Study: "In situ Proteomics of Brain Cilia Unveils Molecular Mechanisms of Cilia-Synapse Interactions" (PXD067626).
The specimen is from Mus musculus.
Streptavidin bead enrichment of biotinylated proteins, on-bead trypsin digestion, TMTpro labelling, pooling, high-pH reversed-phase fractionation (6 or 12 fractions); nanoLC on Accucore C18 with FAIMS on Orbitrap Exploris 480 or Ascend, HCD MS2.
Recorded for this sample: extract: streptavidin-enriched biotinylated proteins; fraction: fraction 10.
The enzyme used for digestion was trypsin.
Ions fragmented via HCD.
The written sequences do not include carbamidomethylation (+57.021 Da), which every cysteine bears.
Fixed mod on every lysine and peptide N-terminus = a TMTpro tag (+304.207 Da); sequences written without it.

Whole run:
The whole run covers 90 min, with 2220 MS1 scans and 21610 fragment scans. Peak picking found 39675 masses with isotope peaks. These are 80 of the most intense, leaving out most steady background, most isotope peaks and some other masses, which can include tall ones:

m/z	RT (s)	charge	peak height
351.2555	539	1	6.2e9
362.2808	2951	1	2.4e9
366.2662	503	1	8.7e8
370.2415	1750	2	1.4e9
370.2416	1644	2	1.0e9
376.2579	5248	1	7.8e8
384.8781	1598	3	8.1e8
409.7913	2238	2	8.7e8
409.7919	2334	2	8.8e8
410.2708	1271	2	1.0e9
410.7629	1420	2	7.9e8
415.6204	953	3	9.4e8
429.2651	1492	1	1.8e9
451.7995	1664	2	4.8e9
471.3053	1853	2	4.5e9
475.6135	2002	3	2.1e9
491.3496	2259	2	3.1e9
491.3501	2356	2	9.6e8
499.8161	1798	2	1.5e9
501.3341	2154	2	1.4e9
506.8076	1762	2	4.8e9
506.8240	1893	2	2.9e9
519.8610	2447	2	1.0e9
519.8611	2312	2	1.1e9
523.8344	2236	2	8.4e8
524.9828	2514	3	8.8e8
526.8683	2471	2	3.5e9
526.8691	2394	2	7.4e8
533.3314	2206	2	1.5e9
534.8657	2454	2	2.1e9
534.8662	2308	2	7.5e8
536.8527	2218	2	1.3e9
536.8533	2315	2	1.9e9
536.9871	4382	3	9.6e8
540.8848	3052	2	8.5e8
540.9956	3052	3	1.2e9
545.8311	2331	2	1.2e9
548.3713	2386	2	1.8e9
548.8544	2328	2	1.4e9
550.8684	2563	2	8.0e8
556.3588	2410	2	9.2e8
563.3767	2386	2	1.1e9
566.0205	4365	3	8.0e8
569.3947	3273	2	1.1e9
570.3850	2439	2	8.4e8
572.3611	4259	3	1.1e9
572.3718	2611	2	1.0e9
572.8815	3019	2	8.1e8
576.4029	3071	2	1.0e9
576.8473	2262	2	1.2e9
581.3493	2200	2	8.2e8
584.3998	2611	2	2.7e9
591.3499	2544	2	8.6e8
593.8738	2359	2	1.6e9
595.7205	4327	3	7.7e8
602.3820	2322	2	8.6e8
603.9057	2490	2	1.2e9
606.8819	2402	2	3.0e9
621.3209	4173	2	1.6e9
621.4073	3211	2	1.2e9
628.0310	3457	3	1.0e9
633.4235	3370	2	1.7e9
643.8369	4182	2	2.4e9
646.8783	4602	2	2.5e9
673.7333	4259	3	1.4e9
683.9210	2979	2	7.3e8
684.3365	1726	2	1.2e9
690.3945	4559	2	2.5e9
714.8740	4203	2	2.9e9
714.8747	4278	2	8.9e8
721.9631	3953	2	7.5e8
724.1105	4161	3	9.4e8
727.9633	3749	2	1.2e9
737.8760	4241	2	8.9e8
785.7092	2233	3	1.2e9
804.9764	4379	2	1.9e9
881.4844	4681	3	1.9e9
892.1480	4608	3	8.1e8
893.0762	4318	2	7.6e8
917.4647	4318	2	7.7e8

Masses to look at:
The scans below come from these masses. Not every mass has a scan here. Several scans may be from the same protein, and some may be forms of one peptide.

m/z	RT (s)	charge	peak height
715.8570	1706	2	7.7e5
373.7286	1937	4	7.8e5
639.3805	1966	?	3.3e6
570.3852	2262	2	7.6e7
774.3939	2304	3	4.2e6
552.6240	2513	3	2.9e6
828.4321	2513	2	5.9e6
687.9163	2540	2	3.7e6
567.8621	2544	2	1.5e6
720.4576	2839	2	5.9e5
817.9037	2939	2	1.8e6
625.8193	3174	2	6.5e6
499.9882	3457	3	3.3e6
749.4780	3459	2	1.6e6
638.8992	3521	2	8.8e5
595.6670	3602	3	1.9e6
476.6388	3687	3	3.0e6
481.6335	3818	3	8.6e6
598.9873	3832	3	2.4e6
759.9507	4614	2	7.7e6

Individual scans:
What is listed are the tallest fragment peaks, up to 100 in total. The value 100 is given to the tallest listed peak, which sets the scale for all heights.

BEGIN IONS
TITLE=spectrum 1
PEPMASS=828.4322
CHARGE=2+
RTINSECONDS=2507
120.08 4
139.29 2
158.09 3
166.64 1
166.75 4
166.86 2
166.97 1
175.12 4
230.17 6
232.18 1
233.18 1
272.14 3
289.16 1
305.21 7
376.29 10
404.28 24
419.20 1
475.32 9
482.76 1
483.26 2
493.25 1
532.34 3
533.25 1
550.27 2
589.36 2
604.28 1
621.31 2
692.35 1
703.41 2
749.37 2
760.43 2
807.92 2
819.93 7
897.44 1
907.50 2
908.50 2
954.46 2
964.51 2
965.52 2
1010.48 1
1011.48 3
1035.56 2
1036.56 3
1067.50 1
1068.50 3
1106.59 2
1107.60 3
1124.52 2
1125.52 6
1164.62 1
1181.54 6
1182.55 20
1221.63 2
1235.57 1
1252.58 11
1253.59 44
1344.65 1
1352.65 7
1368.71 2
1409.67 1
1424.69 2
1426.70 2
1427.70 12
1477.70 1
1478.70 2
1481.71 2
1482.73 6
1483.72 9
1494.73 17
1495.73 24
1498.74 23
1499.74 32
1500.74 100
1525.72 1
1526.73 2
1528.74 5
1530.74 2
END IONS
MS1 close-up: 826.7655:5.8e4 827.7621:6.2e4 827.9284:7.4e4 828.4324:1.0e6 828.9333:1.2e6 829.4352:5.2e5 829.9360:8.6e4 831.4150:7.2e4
Best candidate: VAGGGGGFGAAGGFGGR
Match confidence: very high, 99%
Other contenders: none in contention
From: Keratin, type II cytoskeletal 2 epidermal (KRT2, P35908, Homo sapiens) (or a close relative), a common contaminant
Ion assignments: 120.08 imm F | 158.09 y1-17 | 175.12 y1 | 272.14 y3-17 | 289.16 y3 | 305.21 whole tag | 376.29 a1 | 404.28 b1 | 419.20 y4-17 | 475.32 b2 | 493.25 y5 | 532.34 b3 | 533.25 y6-17 | 550.27 y6 | 589.36 b4 | 604.28 y7-17 | 621.31 y7 | 692.35 y8 | 703.41 b6 | 749.37 y9 | 760.43 b7 | 907.50 b8 | 908.50 b8 13C | 964.51 b9 | 1010.48 y12 | 1035.56 b10 | 1067.50 y13 | 1106.59 b11 | 1124.52 y14 | 1181.54 y15 | 1252.58 y16

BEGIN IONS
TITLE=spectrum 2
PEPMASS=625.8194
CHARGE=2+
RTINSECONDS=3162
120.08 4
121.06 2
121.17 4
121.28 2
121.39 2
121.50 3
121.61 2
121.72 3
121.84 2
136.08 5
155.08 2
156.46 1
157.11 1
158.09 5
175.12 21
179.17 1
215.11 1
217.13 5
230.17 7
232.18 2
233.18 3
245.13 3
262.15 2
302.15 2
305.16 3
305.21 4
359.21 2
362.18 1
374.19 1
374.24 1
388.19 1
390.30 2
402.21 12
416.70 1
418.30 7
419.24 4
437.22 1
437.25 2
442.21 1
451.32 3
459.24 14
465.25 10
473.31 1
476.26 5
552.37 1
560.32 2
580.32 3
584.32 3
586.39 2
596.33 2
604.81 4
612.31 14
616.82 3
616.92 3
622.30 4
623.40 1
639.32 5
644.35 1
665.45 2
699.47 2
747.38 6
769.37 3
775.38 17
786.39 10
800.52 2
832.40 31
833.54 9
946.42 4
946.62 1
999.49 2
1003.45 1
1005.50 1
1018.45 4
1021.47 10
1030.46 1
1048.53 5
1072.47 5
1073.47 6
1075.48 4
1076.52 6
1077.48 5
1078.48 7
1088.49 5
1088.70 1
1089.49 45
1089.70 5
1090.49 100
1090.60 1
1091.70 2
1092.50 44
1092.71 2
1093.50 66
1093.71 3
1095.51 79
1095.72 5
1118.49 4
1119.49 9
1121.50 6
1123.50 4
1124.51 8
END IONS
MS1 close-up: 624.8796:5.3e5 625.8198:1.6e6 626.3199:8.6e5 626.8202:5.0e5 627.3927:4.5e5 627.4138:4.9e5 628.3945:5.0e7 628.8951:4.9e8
Best candidate: CFYGPFR
Match confidence: very high, 98%
Other contenders: none in contention
From: Delta-aminolevulinic acid dehydratase (Alad, P10518)
Ion assignments: 120.08 imm F | 136.08 imm Y | 157.11 y1-18 | 158.09 y1-17 | 175.12 y1 | 302.15 int(GPF) | 305.16 y2-17 | 305.21 whole tag | 402.21 y3-17 | 419.24 y3 | 437.25 a1 | 459.24 y4-17 | 465.25 b1 | 476.26 y4 | 584.32 a2 | 612.31 b2 | 616.82 parent-18^2+ | 622.30 y5-17 | 639.32 y5 | 747.38 a3 | 769.37 y6-17 | 775.38 b3 | 786.39 y6 | 832.40 b4 | 1048.53 a6 | 1076.52 b6

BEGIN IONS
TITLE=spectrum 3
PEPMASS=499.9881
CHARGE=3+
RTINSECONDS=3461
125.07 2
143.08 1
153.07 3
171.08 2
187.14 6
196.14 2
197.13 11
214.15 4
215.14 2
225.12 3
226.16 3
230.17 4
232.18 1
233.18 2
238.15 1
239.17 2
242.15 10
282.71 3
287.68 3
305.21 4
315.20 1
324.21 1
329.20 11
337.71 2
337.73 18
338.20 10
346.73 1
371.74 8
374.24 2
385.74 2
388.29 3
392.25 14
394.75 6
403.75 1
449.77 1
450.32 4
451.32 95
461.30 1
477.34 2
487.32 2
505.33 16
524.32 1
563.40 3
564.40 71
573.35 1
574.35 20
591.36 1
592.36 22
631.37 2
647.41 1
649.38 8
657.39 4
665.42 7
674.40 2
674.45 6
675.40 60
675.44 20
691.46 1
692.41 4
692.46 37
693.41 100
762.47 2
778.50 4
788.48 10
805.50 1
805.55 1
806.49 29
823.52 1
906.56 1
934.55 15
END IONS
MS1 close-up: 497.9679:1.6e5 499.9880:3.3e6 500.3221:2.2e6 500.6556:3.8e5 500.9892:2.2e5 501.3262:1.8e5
Best candidate: SISTIQLK
Match confidence: very high, 99%
Other contenders: none in contention
From: Zinc transporter ZIP12 (Slc39a12, Q5FWH7)
Ion assignments: 187.14 int(TI-28) | 197.13 int(TI-18) | 214.15 int(IQ-28) | 215.14 int(TI) | 226.16 y1^2+ | 242.15 int(IQ) | 282.71 y2^2+ | 305.21 whole tag | 346.73 y3^2+ | 392.25 b1 | 451.32 y1 | 477.34 a2 | 487.32 b2-18 | 505.33 b2 | 564.40 y2 | 574.35 b3-18 | 592.36 b3 | 665.42 a4 | 674.45 y3-18 | 675.40 b4-18 | 675.44 y3-17 | 692.46 y3 | 693.41 b4 | 778.50 a5 | 788.48 b5-18 | 805.55 y4 | 806.49 b5 | 906.56 a6 | 934.55 b6

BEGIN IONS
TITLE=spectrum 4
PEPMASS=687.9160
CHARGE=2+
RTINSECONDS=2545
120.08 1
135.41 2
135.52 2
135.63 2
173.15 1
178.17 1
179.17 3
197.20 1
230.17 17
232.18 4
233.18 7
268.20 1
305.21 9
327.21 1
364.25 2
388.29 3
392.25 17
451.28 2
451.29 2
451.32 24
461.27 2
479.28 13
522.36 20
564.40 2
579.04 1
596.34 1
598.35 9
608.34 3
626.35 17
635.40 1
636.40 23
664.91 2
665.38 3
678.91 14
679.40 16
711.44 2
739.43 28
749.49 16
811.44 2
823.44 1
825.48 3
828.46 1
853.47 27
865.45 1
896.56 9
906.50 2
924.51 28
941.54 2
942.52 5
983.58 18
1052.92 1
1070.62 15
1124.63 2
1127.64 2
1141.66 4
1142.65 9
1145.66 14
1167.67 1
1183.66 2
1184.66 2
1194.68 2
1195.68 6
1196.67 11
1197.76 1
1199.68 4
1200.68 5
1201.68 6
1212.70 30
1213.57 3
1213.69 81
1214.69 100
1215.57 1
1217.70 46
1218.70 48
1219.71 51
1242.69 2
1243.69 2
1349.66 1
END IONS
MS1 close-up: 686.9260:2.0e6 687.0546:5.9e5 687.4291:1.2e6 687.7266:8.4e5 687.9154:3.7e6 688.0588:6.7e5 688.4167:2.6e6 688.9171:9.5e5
Best candidate: SSFLNAK
Match confidence: very high, 99%
Other contenders: none in contention
From: Rap guanine nucleotide exchange factor 2 (Rapgef2, Q8CHG7)
Ion assignments: 120.08 imm F | 305.21 whole tag | 364.25 a1 | 392.25 b1 | 451.28 a2 | 451.32 y1 | 461.27 b2-18 | 479.28 b2 | 522.36 y2 | 598.35 a3 | 608.34 b3-18 | 626.35 b3 | 636.40 y3 | 678.91 parent-18^2+ | 679.40 parent-17^2+ | 711.44 a4 | 739.43 b4 | 749.49 y4 | 825.48 a5 | 853.47 b5 | 896.56 y5 | 906.50 b6-18 | 924.51 b6 | 983.58 y6

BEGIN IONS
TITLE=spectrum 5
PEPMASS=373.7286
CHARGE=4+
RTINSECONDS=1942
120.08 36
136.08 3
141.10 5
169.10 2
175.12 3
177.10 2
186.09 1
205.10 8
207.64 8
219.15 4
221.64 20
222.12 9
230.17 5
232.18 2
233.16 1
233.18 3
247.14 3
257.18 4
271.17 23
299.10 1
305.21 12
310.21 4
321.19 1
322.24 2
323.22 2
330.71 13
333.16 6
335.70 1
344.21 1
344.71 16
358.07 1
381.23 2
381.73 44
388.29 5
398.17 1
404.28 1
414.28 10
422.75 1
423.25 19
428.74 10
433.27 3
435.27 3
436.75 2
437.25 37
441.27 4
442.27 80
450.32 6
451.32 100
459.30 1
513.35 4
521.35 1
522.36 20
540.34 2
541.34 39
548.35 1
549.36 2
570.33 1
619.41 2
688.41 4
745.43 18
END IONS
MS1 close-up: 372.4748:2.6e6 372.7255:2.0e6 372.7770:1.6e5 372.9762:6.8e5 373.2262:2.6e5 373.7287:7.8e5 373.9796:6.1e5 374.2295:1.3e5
Best candidate: HVFGQPAK
Match confidence: very high, 99%
Other contenders: none in contention
From: Coronin-1A (Coro1a, O89053)
Ion assignments: 120.08 imm F | 141.10 int(PA-28) | 169.10 int(PA) | 177.10 int(FG-28) | 186.09 int(GQ) | 205.10 int(FG) | 219.15 int(VF-28) | 221.64 b1^2+ | 247.14 int(VF) | 271.17 b2^2+ | 305.21 whole tag | 310.21 y3^2+ | 333.16 int(FGQ) | 335.70 b3-18^2+ | 344.71 b3^2+ | 414.28 a1 | 428.74 b5-17^2+ | 437.25 b5^2+ | 442.27 b1 | 451.32 y1 | 513.35 a2 | 522.36 y2 | 541.34 b2 | 619.41 y3 | 688.41 b3 | 745.43 b4

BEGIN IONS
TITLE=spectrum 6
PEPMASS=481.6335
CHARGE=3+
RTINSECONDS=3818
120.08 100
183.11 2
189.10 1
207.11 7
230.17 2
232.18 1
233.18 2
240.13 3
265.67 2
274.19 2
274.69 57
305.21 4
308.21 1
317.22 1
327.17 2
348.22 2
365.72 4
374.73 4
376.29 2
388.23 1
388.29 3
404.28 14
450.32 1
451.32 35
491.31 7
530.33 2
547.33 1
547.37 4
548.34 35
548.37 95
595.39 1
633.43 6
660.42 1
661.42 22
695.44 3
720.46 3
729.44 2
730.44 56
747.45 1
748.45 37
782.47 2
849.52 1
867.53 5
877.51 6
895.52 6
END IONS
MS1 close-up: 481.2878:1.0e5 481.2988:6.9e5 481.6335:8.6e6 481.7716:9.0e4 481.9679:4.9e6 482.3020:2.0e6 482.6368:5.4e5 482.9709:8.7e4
Best candidate: VSGISFPK
Match confidence: very high, 99%
Other contenders: none in contention
From: Threonine--tRNA ligase, mitochondrial (Tars2, Q3UQ84)
Ion assignments: 120.08 imm F | 274.69 y2^2+ | 305.21 whole tag | 348.22 y3^2+ | 376.29 a1 | 404.28 b1 | 451.32 y1 | 491.31 b2 | 530.33 b3-18 | 548.34 b3 | 548.37 y2 | 633.43 a4 | 661.42 b4 | 695.44 y3 | 720.46 a5 | 730.44 b5-18 | 748.45 b5 | 782.47 y4 | 867.53 a6 | 877.51 b6-18 | 895.52 b6

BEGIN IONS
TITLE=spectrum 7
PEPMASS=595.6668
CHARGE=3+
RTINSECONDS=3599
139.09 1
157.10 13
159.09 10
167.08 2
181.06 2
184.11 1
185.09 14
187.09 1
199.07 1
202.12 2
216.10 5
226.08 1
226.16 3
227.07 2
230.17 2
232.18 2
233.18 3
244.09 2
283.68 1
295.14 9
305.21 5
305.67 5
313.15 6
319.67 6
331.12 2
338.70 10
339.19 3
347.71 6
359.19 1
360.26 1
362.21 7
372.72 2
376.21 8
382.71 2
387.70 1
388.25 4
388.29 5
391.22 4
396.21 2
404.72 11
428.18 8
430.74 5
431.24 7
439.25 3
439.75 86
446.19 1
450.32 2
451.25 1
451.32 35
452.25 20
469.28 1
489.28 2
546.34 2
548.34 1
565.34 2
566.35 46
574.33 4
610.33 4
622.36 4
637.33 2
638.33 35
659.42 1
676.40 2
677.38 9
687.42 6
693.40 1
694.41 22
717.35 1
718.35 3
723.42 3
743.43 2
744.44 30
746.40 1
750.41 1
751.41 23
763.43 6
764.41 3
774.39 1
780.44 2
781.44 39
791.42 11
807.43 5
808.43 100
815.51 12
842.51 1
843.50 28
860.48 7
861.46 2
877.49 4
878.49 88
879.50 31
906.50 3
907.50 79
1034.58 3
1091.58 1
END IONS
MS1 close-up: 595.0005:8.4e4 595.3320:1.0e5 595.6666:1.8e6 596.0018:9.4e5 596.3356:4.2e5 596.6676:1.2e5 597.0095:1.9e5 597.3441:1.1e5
Best candidate: M(ox)WLGVPSQDK
Match confidence: very high, 99%
Other contenders: none in contention
From: Exportin-6 (Xpo6, Q924Z6)
Ion assignments: 157.10 int(GV) | 159.09 imm W | 167.08 int(PS-18) | 185.09 int(PS) | 216.10 int(SQ) | 226.16 y1^2+ | 244.09 int(QD) | 283.68 y2^2+ | 295.14 int(PSQ-18) | 305.21 whole tag | 313.15 int(PSQ) | 331.12 int(SQD) | 338.70 y3-18^2+ | 339.19 y3-17^2+ | 347.71 y3^2+ | 382.71 y4-17^2+ | 391.22 y4^2+ | 428.18 int(PSQD) | 430.74 y5-18^2+ | 431.24 y5-17^2+ | 439.75 y5^2+ | 451.32 y1 | 452.25 b1 | 489.28 y6^2+ | 548.34 y2-18 | 566.35 y2 | 574.33 y8^2+ | 610.33 a2 | 638.33 b2 | 676.40 y3-18 | 677.38 y3-17 | 687.42 b3-64 | 694.41 y3 | 723.42 a3 | 744.44 b4-64 | 751.41 b3 | 763.43 y4-18 | 764.41 y4-17 | 780.44 a4 | 781.44 y4 | 808.43 b4 | 843.50 b5-64 | 860.48 y5-18 | 861.46 y5-17 | 878.49 y5 | 879.50 a5 | 907.50 b5 | 1034.58 y7 | 1091.58 b7

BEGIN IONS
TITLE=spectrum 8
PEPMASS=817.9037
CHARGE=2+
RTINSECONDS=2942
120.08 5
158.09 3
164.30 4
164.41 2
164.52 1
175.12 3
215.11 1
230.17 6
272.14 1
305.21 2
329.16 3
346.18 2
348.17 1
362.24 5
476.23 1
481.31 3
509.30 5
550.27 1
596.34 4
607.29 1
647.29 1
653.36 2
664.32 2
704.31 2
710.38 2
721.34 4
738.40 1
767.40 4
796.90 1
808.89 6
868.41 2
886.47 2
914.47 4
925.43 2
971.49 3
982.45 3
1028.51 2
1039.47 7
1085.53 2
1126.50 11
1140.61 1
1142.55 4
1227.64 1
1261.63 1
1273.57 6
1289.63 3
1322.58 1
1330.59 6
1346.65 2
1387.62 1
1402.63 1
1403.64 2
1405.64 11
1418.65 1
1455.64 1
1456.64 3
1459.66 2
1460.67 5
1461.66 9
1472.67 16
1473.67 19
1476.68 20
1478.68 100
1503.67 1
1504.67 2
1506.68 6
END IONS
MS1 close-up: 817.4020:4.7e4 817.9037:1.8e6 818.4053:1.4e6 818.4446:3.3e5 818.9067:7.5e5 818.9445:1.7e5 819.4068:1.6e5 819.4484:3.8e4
Best candidate: GFSGGGFGGGGFGGGR
Match confidence: very high, 99%
Other contenders: none in contention
From: Keratin, type II cytoskeletal 2 epidermal (KRT2, P35908, Homo sapiens) (or a close relative), a common contaminant
Ion assignments: 120.08 imm F | 158.09 y1-17 | 175.12 y1 | 215.11 y2-17 | 272.14 y3-17 | 305.21 whole tag | 329.16 y4-17 | 346.18 y4 | 362.24 b1 | 476.23 y5-17 | 481.31 a2 | 509.30 b2 | 550.27 y6 | 596.34 b3 | 607.29 y7 | 647.29 y8-17 | 653.36 b4 | 664.32 y8 | 704.31 y9-17 | 710.38 b5 | 721.34 y9 | 767.40 b6 | 808.89 parent-18^2+ | 868.41 y10 | 886.47 a7 | 914.47 b7 | 925.43 y11 | 971.49 b8 | 982.45 y12 | 1028.51 b9 | 1039.47 y13 | 1085.53 b10 | 1126.50 y14 | 1142.55 b11 | 1261.63 a12 | 1273.57 y15 | 1289.63 b12 | 1346.65 b13

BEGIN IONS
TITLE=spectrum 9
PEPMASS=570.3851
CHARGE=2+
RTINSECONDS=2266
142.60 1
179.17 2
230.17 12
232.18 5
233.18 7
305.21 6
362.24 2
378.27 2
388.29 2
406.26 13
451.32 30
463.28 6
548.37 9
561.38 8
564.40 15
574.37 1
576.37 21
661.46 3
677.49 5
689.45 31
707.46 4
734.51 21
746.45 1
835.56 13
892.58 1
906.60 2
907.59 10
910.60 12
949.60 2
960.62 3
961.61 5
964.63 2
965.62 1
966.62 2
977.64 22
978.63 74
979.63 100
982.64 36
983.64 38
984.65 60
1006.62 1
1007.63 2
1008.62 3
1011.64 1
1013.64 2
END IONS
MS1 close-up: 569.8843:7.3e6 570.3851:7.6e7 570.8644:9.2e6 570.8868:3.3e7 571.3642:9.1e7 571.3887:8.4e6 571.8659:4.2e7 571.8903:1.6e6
Best candidate: unassigned

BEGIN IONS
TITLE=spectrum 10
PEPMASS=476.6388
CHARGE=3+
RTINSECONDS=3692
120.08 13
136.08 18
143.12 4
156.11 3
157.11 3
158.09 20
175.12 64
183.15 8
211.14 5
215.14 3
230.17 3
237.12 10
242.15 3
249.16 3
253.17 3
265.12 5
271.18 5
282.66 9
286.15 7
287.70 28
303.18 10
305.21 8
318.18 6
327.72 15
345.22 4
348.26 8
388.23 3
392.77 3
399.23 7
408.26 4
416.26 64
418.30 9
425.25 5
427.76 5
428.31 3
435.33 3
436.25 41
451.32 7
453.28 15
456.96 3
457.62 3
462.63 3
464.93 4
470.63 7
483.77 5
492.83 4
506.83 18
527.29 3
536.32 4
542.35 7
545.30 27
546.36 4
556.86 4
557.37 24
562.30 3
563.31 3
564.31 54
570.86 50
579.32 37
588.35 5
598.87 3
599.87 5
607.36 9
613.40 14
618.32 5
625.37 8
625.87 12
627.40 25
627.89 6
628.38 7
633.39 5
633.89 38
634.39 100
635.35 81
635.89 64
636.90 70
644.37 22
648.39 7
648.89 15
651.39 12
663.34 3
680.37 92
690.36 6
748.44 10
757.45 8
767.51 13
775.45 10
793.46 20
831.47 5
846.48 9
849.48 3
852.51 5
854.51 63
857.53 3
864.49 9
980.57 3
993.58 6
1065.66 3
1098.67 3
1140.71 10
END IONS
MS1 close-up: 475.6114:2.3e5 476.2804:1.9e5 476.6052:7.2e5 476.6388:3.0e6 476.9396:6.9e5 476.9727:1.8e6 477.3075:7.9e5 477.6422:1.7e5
Best candidate: LRPLVEAGLR
Match confidence: very high, 99%
Other contenders: none in contention
From: Delta-aminolevulinic acid dehydratase (Alad, P10518)
Ion assignments: 157.11 y1-18 | 158.09 y1-17 | 175.12 y1 | 242.15 int(AGL) | 271.18 y2-17 | 287.70 b2^2+ | 305.21 whole tag | 327.72 b3-17^2+ | 345.22 y3 | 392.77 b4^2+ | 399.23 y4-17 | 416.26 y4 | 418.30 b1 | 427.76 y8^2+ | 470.63 parent-18^3+ | 506.83 b6^2+ | 527.29 y5-18 | 542.35 b7^2+ | 545.30 y5 | 557.37 b2-17 | 570.86 b8^2+ | 627.40 b9^2+ | 644.37 y6 | 757.45 y7 | 767.51 b4-17 | 854.51 y8 | 993.58 y9-17 | 1140.71 b8

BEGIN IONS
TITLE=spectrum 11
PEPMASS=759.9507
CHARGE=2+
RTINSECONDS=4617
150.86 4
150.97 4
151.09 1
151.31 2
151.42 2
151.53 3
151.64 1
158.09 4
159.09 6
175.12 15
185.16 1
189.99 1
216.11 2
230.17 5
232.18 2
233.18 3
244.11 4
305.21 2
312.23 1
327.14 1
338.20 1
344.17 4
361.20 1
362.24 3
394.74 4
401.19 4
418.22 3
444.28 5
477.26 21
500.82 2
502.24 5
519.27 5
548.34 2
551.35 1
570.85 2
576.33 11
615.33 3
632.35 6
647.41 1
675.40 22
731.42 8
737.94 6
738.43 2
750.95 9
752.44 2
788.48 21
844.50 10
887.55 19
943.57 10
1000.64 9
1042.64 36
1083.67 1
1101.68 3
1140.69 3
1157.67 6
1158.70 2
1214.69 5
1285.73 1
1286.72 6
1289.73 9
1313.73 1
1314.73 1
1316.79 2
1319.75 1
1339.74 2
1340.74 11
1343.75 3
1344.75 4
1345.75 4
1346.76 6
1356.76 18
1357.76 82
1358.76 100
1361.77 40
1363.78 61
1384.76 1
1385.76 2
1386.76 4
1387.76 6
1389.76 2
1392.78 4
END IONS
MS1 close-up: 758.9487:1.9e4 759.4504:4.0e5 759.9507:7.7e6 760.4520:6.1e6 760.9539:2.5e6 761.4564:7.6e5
Best candidate: GDVVIVLTGWR
Match confidence: very high, 99%
Other contenders: none in contention
From: Pyruvate kinase PKM (Pkm, P52480)
Ion assignments: 158.09 y1-17 | 159.09 imm W | 175.12 y1 | 305.21 whole tag | 312.23 int(VVI) | 344.17 y2-17 | 361.20 y2 | 362.24 b1 | 401.19 y3-17 | 418.22 y3 | 477.26 b2 | 502.24 y4-17 | 519.27 y4 | 548.34 a3 | 576.33 b3 | 615.33 y5-17 | 632.35 y5 | 647.41 a4 | 675.40 b4 | 731.42 y6 | 750.95 parent-18^2+ | 788.48 b5 | 844.50 y7 | 887.55 b6 | 943.57 y8 | 1000.64 b7 | 1042.64 y9 | 1083.67 b8-18 | 1101.68 b8 | 1140.69 b9-18 | 1157.67 y10 | 1158.70 b9

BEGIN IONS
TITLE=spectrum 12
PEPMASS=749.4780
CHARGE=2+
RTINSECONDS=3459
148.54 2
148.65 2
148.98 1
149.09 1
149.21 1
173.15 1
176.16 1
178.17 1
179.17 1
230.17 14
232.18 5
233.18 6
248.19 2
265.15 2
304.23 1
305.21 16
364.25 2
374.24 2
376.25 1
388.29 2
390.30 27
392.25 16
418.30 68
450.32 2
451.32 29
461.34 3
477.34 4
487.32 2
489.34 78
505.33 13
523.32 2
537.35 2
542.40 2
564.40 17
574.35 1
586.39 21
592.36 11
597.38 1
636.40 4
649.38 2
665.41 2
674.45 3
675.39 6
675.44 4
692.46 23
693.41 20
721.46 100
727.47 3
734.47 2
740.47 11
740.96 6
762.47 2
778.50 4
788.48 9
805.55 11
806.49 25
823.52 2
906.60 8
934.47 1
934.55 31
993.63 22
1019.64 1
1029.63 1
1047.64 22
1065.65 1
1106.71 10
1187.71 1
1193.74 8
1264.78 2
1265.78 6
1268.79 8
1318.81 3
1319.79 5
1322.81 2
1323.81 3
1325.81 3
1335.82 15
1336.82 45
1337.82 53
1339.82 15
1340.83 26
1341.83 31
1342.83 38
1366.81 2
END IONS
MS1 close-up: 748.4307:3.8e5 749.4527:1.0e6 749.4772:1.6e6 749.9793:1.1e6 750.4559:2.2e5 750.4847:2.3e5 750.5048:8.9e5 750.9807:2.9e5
Same neutral mass as scan 3, at another charge and at about the same time. The peaks in common include scan 3's b3, b4, b5, b6, y1, y2, y3 and y4.
Best candidate: SISTIQLK
Match confidence: very high, 99%
Other contenders: none in contention
From: Zinc transporter ZIP12 (Slc39a12, Q5FWH7)
Ion assignments: 305.21 whole tag | 364.25 a1 | 392.25 b1 | 451.32 y1 | 477.34 a2 | 487.32 b2-18 | 505.33 b2 | 564.40 y2 | 574.35 b3-18 | 592.36 b3 | 665.41 a4 | 674.45 y3-18 | 675.39 b4-18 | 675.44 y3-17 | 692.46 y3 | 693.41 b4 | 740.47 parent-18^2+ | 740.96 parent-17^2+ | 778.50 a5 | 788.48 b5-18 | 805.55 y4 | 806.49 b5 | 906.60 y5 | 934.55 b6 | 993.63 y6 | 1019.64 a7 | 1029.63 b7-18 | 1047.64 b7 | 1106.71 y7

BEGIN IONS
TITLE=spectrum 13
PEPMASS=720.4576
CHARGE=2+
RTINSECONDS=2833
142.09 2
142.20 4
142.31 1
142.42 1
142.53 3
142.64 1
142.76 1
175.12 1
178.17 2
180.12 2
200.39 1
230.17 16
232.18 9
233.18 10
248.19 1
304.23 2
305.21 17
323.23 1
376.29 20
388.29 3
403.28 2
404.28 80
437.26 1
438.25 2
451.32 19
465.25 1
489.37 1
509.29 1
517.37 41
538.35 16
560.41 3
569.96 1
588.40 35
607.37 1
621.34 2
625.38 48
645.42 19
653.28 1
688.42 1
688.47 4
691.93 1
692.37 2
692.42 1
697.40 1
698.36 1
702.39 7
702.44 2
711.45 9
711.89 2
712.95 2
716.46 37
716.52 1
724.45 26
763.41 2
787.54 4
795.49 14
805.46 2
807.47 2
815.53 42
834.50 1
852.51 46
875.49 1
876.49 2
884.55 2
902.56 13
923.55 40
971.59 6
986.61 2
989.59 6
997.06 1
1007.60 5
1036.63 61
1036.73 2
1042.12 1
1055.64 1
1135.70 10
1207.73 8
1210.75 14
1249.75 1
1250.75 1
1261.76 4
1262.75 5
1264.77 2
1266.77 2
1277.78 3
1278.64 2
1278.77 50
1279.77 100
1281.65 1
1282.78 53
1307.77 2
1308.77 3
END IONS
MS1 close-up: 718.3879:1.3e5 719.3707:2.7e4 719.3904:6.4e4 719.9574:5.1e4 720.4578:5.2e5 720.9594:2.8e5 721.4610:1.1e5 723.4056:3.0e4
Best candidate: VLAGAVSSK
Match confidence: very high, 99%
Other contenders: none in contention
From: Mitochondrial coenzyme A transporter SLC25A42 (Slc25a42, Q8R0Y8)
Ion assignments: 305.21 whole tag | 376.29 a1 | 404.28 b1 | 451.32 y1 | 489.37 a2 | 517.37 b2 | 538.35 y2 | 560.41 a3 | 588.40 b3 | 607.37 y3-18 | 625.38 y3 | 645.42 b4 | 688.47 a5 | 711.45 parent-18^2+ | 716.46 b5 | 724.45 y4 | 787.54 a6 | 795.49 y5 | 815.53 b6 | 834.50 y6-18 | 852.51 y6 | 884.55 b7-18 | 902.56 b7 | 923.55 y7 | 971.59 b8-18 | 989.59 b8 | 1036.63 y8

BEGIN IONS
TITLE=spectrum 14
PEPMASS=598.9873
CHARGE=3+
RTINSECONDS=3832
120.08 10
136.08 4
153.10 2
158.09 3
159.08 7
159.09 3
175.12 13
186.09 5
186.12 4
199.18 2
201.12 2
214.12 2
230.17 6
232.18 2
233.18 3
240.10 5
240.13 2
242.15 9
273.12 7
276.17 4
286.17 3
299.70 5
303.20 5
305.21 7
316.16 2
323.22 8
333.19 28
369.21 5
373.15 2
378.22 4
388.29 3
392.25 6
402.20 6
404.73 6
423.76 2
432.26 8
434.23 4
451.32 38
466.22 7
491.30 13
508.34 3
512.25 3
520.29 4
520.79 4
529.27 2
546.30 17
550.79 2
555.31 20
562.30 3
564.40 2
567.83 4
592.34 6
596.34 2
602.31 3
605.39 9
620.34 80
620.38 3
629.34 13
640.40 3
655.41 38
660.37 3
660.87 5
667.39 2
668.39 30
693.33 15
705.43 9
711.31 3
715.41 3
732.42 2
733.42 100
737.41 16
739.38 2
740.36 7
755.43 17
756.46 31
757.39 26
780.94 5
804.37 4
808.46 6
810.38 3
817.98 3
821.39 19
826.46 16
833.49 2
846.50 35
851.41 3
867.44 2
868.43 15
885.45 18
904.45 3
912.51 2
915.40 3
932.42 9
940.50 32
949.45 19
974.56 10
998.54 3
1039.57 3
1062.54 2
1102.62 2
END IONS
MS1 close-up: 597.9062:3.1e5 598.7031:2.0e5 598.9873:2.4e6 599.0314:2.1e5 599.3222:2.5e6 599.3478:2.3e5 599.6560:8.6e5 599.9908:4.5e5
Best candidate: WELLQQM(ox)NVGTR
Match confidence: very high, 99%
Other contenders: none in contention
From: Keratin, type II cytoskeletal 2 epidermal (KRT2, P35908, Homo sapiens) (or a close relative), a common contaminant
Ion assignments: 158.09 y1-17 | 159.08 int(GT) | 159.09 imm W | 175.12 y1 | 186.12 int(NV-28) | 214.12 int(NV) | 242.15 int(LQ) | 276.17 y2 | 305.21 whole tag | 316.16 y3-17 | 333.19 y3 | 402.20 y7-18^2+ | 432.26 y4 | 466.22 y8-18^2+ | 491.30 b1 | 529.27 y5-17 | 546.30 y5 | 592.34 a2 | 620.34 b2 | 629.34 y6-64 | 693.33 y6 | 705.43 a3 | 715.41 b3-18 | 733.42 b3 | 757.39 y7-64 | 804.37 y7-17 | 821.39 y7 | 846.50 b4 | 885.45 y8-64 | 932.42 y8-17 | 949.45 y8 | 974.56 b5 | 998.54 y9-64 | 1062.54 y9 | 1102.62 b6

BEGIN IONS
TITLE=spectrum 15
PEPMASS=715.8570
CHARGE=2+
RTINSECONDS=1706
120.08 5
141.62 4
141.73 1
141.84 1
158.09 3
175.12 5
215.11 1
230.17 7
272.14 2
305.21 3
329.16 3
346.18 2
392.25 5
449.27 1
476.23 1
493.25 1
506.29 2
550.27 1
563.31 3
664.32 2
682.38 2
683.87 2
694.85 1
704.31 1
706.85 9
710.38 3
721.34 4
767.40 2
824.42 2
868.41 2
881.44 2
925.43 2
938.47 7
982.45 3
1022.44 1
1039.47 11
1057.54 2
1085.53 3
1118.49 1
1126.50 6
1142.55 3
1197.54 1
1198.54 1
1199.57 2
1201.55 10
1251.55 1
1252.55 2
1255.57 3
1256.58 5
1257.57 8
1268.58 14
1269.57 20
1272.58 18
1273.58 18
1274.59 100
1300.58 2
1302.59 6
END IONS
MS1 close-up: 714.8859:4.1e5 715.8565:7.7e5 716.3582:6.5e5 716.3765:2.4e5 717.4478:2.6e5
Against scan 8, the neutral mass is about 204.09 Da lighter. The peaks in common include that scan's y4, y6, y8, y9, y10, y11, y12 and y13. Moved by the same mass: scan 8's b3 to 392.25 (b1 here), b4 to 449.27 (b2 here), b5 to 506.29 (b3 here), b6 to 563.31 (b4 here), b7 to 710.38 (b5 here).
Best candidate: SGGGFGGGGFGGGR
Match confidence: very high, 99%
Other contenders: none in contention
From: Keratin, type II cytoskeletal 2 epidermal (KRT2, P35908, Homo sapiens) (or a close relative), a common contaminant
Ion assignments: 120.08 imm F | 158.09 y1-17 | 175.12 y1 | 215.11 y2-17 | 272.14 y3-17 | 305.21 whole tag | 329.16 y4-17 | 346.18 y4 | 392.25 b1 | 449.27 b2 | 476.23 y5-17 | 493.25 y5 | 506.29 b3 | 550.27 y6 | 563.31 b4 | 664.32 y8 | 682.38 a5 | 704.31 y9-17 | 706.85 parent-18^2+ | 710.38 b5 | 721.34 y9 | 767.40 b6 | 824.42 b7 | 868.41 y10 | 881.44 b8 | 925.43 y11 | 938.47 b9 | 982.45 y12 | 1022.44 y13-17 | 1039.47 y13 | 1057.54 a10 | 1085.53 b10 | 1142.55 b11 | 1199.57 b12

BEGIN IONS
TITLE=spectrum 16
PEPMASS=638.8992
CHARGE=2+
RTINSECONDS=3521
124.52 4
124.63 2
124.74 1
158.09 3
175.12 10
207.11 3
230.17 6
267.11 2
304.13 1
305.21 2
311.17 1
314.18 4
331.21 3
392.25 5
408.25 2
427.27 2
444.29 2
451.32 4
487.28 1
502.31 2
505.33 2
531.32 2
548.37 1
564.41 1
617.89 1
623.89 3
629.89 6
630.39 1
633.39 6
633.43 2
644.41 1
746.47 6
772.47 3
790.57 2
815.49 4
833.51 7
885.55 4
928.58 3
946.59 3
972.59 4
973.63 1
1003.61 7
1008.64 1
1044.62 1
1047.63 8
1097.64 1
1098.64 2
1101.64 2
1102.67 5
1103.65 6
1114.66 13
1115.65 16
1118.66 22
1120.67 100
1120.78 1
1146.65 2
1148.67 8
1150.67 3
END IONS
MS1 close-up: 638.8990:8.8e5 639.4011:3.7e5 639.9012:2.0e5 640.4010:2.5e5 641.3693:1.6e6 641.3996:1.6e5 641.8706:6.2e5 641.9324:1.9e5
Best candidate: SLQLSIGVR
Match confidence: very high, 99%
Other contenders: none in contention
From: Desmoglein-1 (DSG1, Q02413, Homo sapiens), a common contaminant
Ion assignments: 158.09 y1-17 | 175.12 y1 | 305.21 whole tag | 314.18 y3-17 | 331.21 y3 | 392.25 b1 | 427.27 y4-17 | 444.29 y4 | 505.33 b2 | 531.32 y5 | 629.89 parent-18^2+ | 630.39 parent-17^2+ | 633.39 b3 | 644.41 y6 | 746.47 b4 | 772.47 y7 | 815.49 b5-18 | 833.51 b5 | 885.55 y8 | 928.58 b6-18 | 946.59 b6 | 1003.61 b7 | 1102.67 b8

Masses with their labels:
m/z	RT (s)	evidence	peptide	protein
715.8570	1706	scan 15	SGGGFGGGGFGGGR	KRT2 of Homo sapiens (or a close relative), a contaminant
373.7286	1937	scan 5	HVFGQPAK	Coro1a
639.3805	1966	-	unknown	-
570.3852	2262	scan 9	unknown	-
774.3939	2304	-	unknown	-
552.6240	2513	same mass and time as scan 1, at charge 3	VAGGGGGFGAAGGFGGR	KRT2 of Homo sapiens (or a close relative), a contaminant
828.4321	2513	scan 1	VAGGGGGFGAAGGFGGR	KRT2 of Homo sapiens (or a close relative), a contaminant
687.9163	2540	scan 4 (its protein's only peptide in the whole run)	SSFLNAK	Rapgef2 (rests on one peptide)
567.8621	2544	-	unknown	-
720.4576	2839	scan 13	VLAGAVSSK	Slc25a42
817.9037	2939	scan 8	GFSGGGFGGGGFGGGR	KRT2 of Homo sapiens (or a close relative), a contaminant
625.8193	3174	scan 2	CFYGPFR	Alad
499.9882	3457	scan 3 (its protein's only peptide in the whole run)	SISTIQLK	Slc39a12 (rests on one peptide)
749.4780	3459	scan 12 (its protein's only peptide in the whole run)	SISTIQLK	Slc39a12 (rests on one peptide)
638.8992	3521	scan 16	SLQLSIGVR	DSG1 of Homo sapiens, a contaminant
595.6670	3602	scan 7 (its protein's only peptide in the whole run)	M(ox)WLGVPSQDK	Xpo6 (rests on one peptide)
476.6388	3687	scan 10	LRPLVEAGLR	Alad
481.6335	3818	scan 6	VSGISFPK	Tars2
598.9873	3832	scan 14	WELLQQM(ox)NVGTR	KRT2 of Homo sapiens (or a close relative), a contaminant
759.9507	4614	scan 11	GDVVIVLTGWR	Pkm

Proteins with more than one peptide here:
- Scans 1, 8, 14 and 15: 4 peptides of Keratin, type II cytoskeletal 2 epidermal (KRT2, P35908, Homo sapiens), a common contaminant. These scans cover residues 76-92, 107-122 and 210-221 of its 639 residues.
- Scans 2 and 10: 2 peptides of Delta-aminolevulinic acid dehydratase (Alad, P10518). These scans cover residues 65-74 and 203-209 of its 330 residues.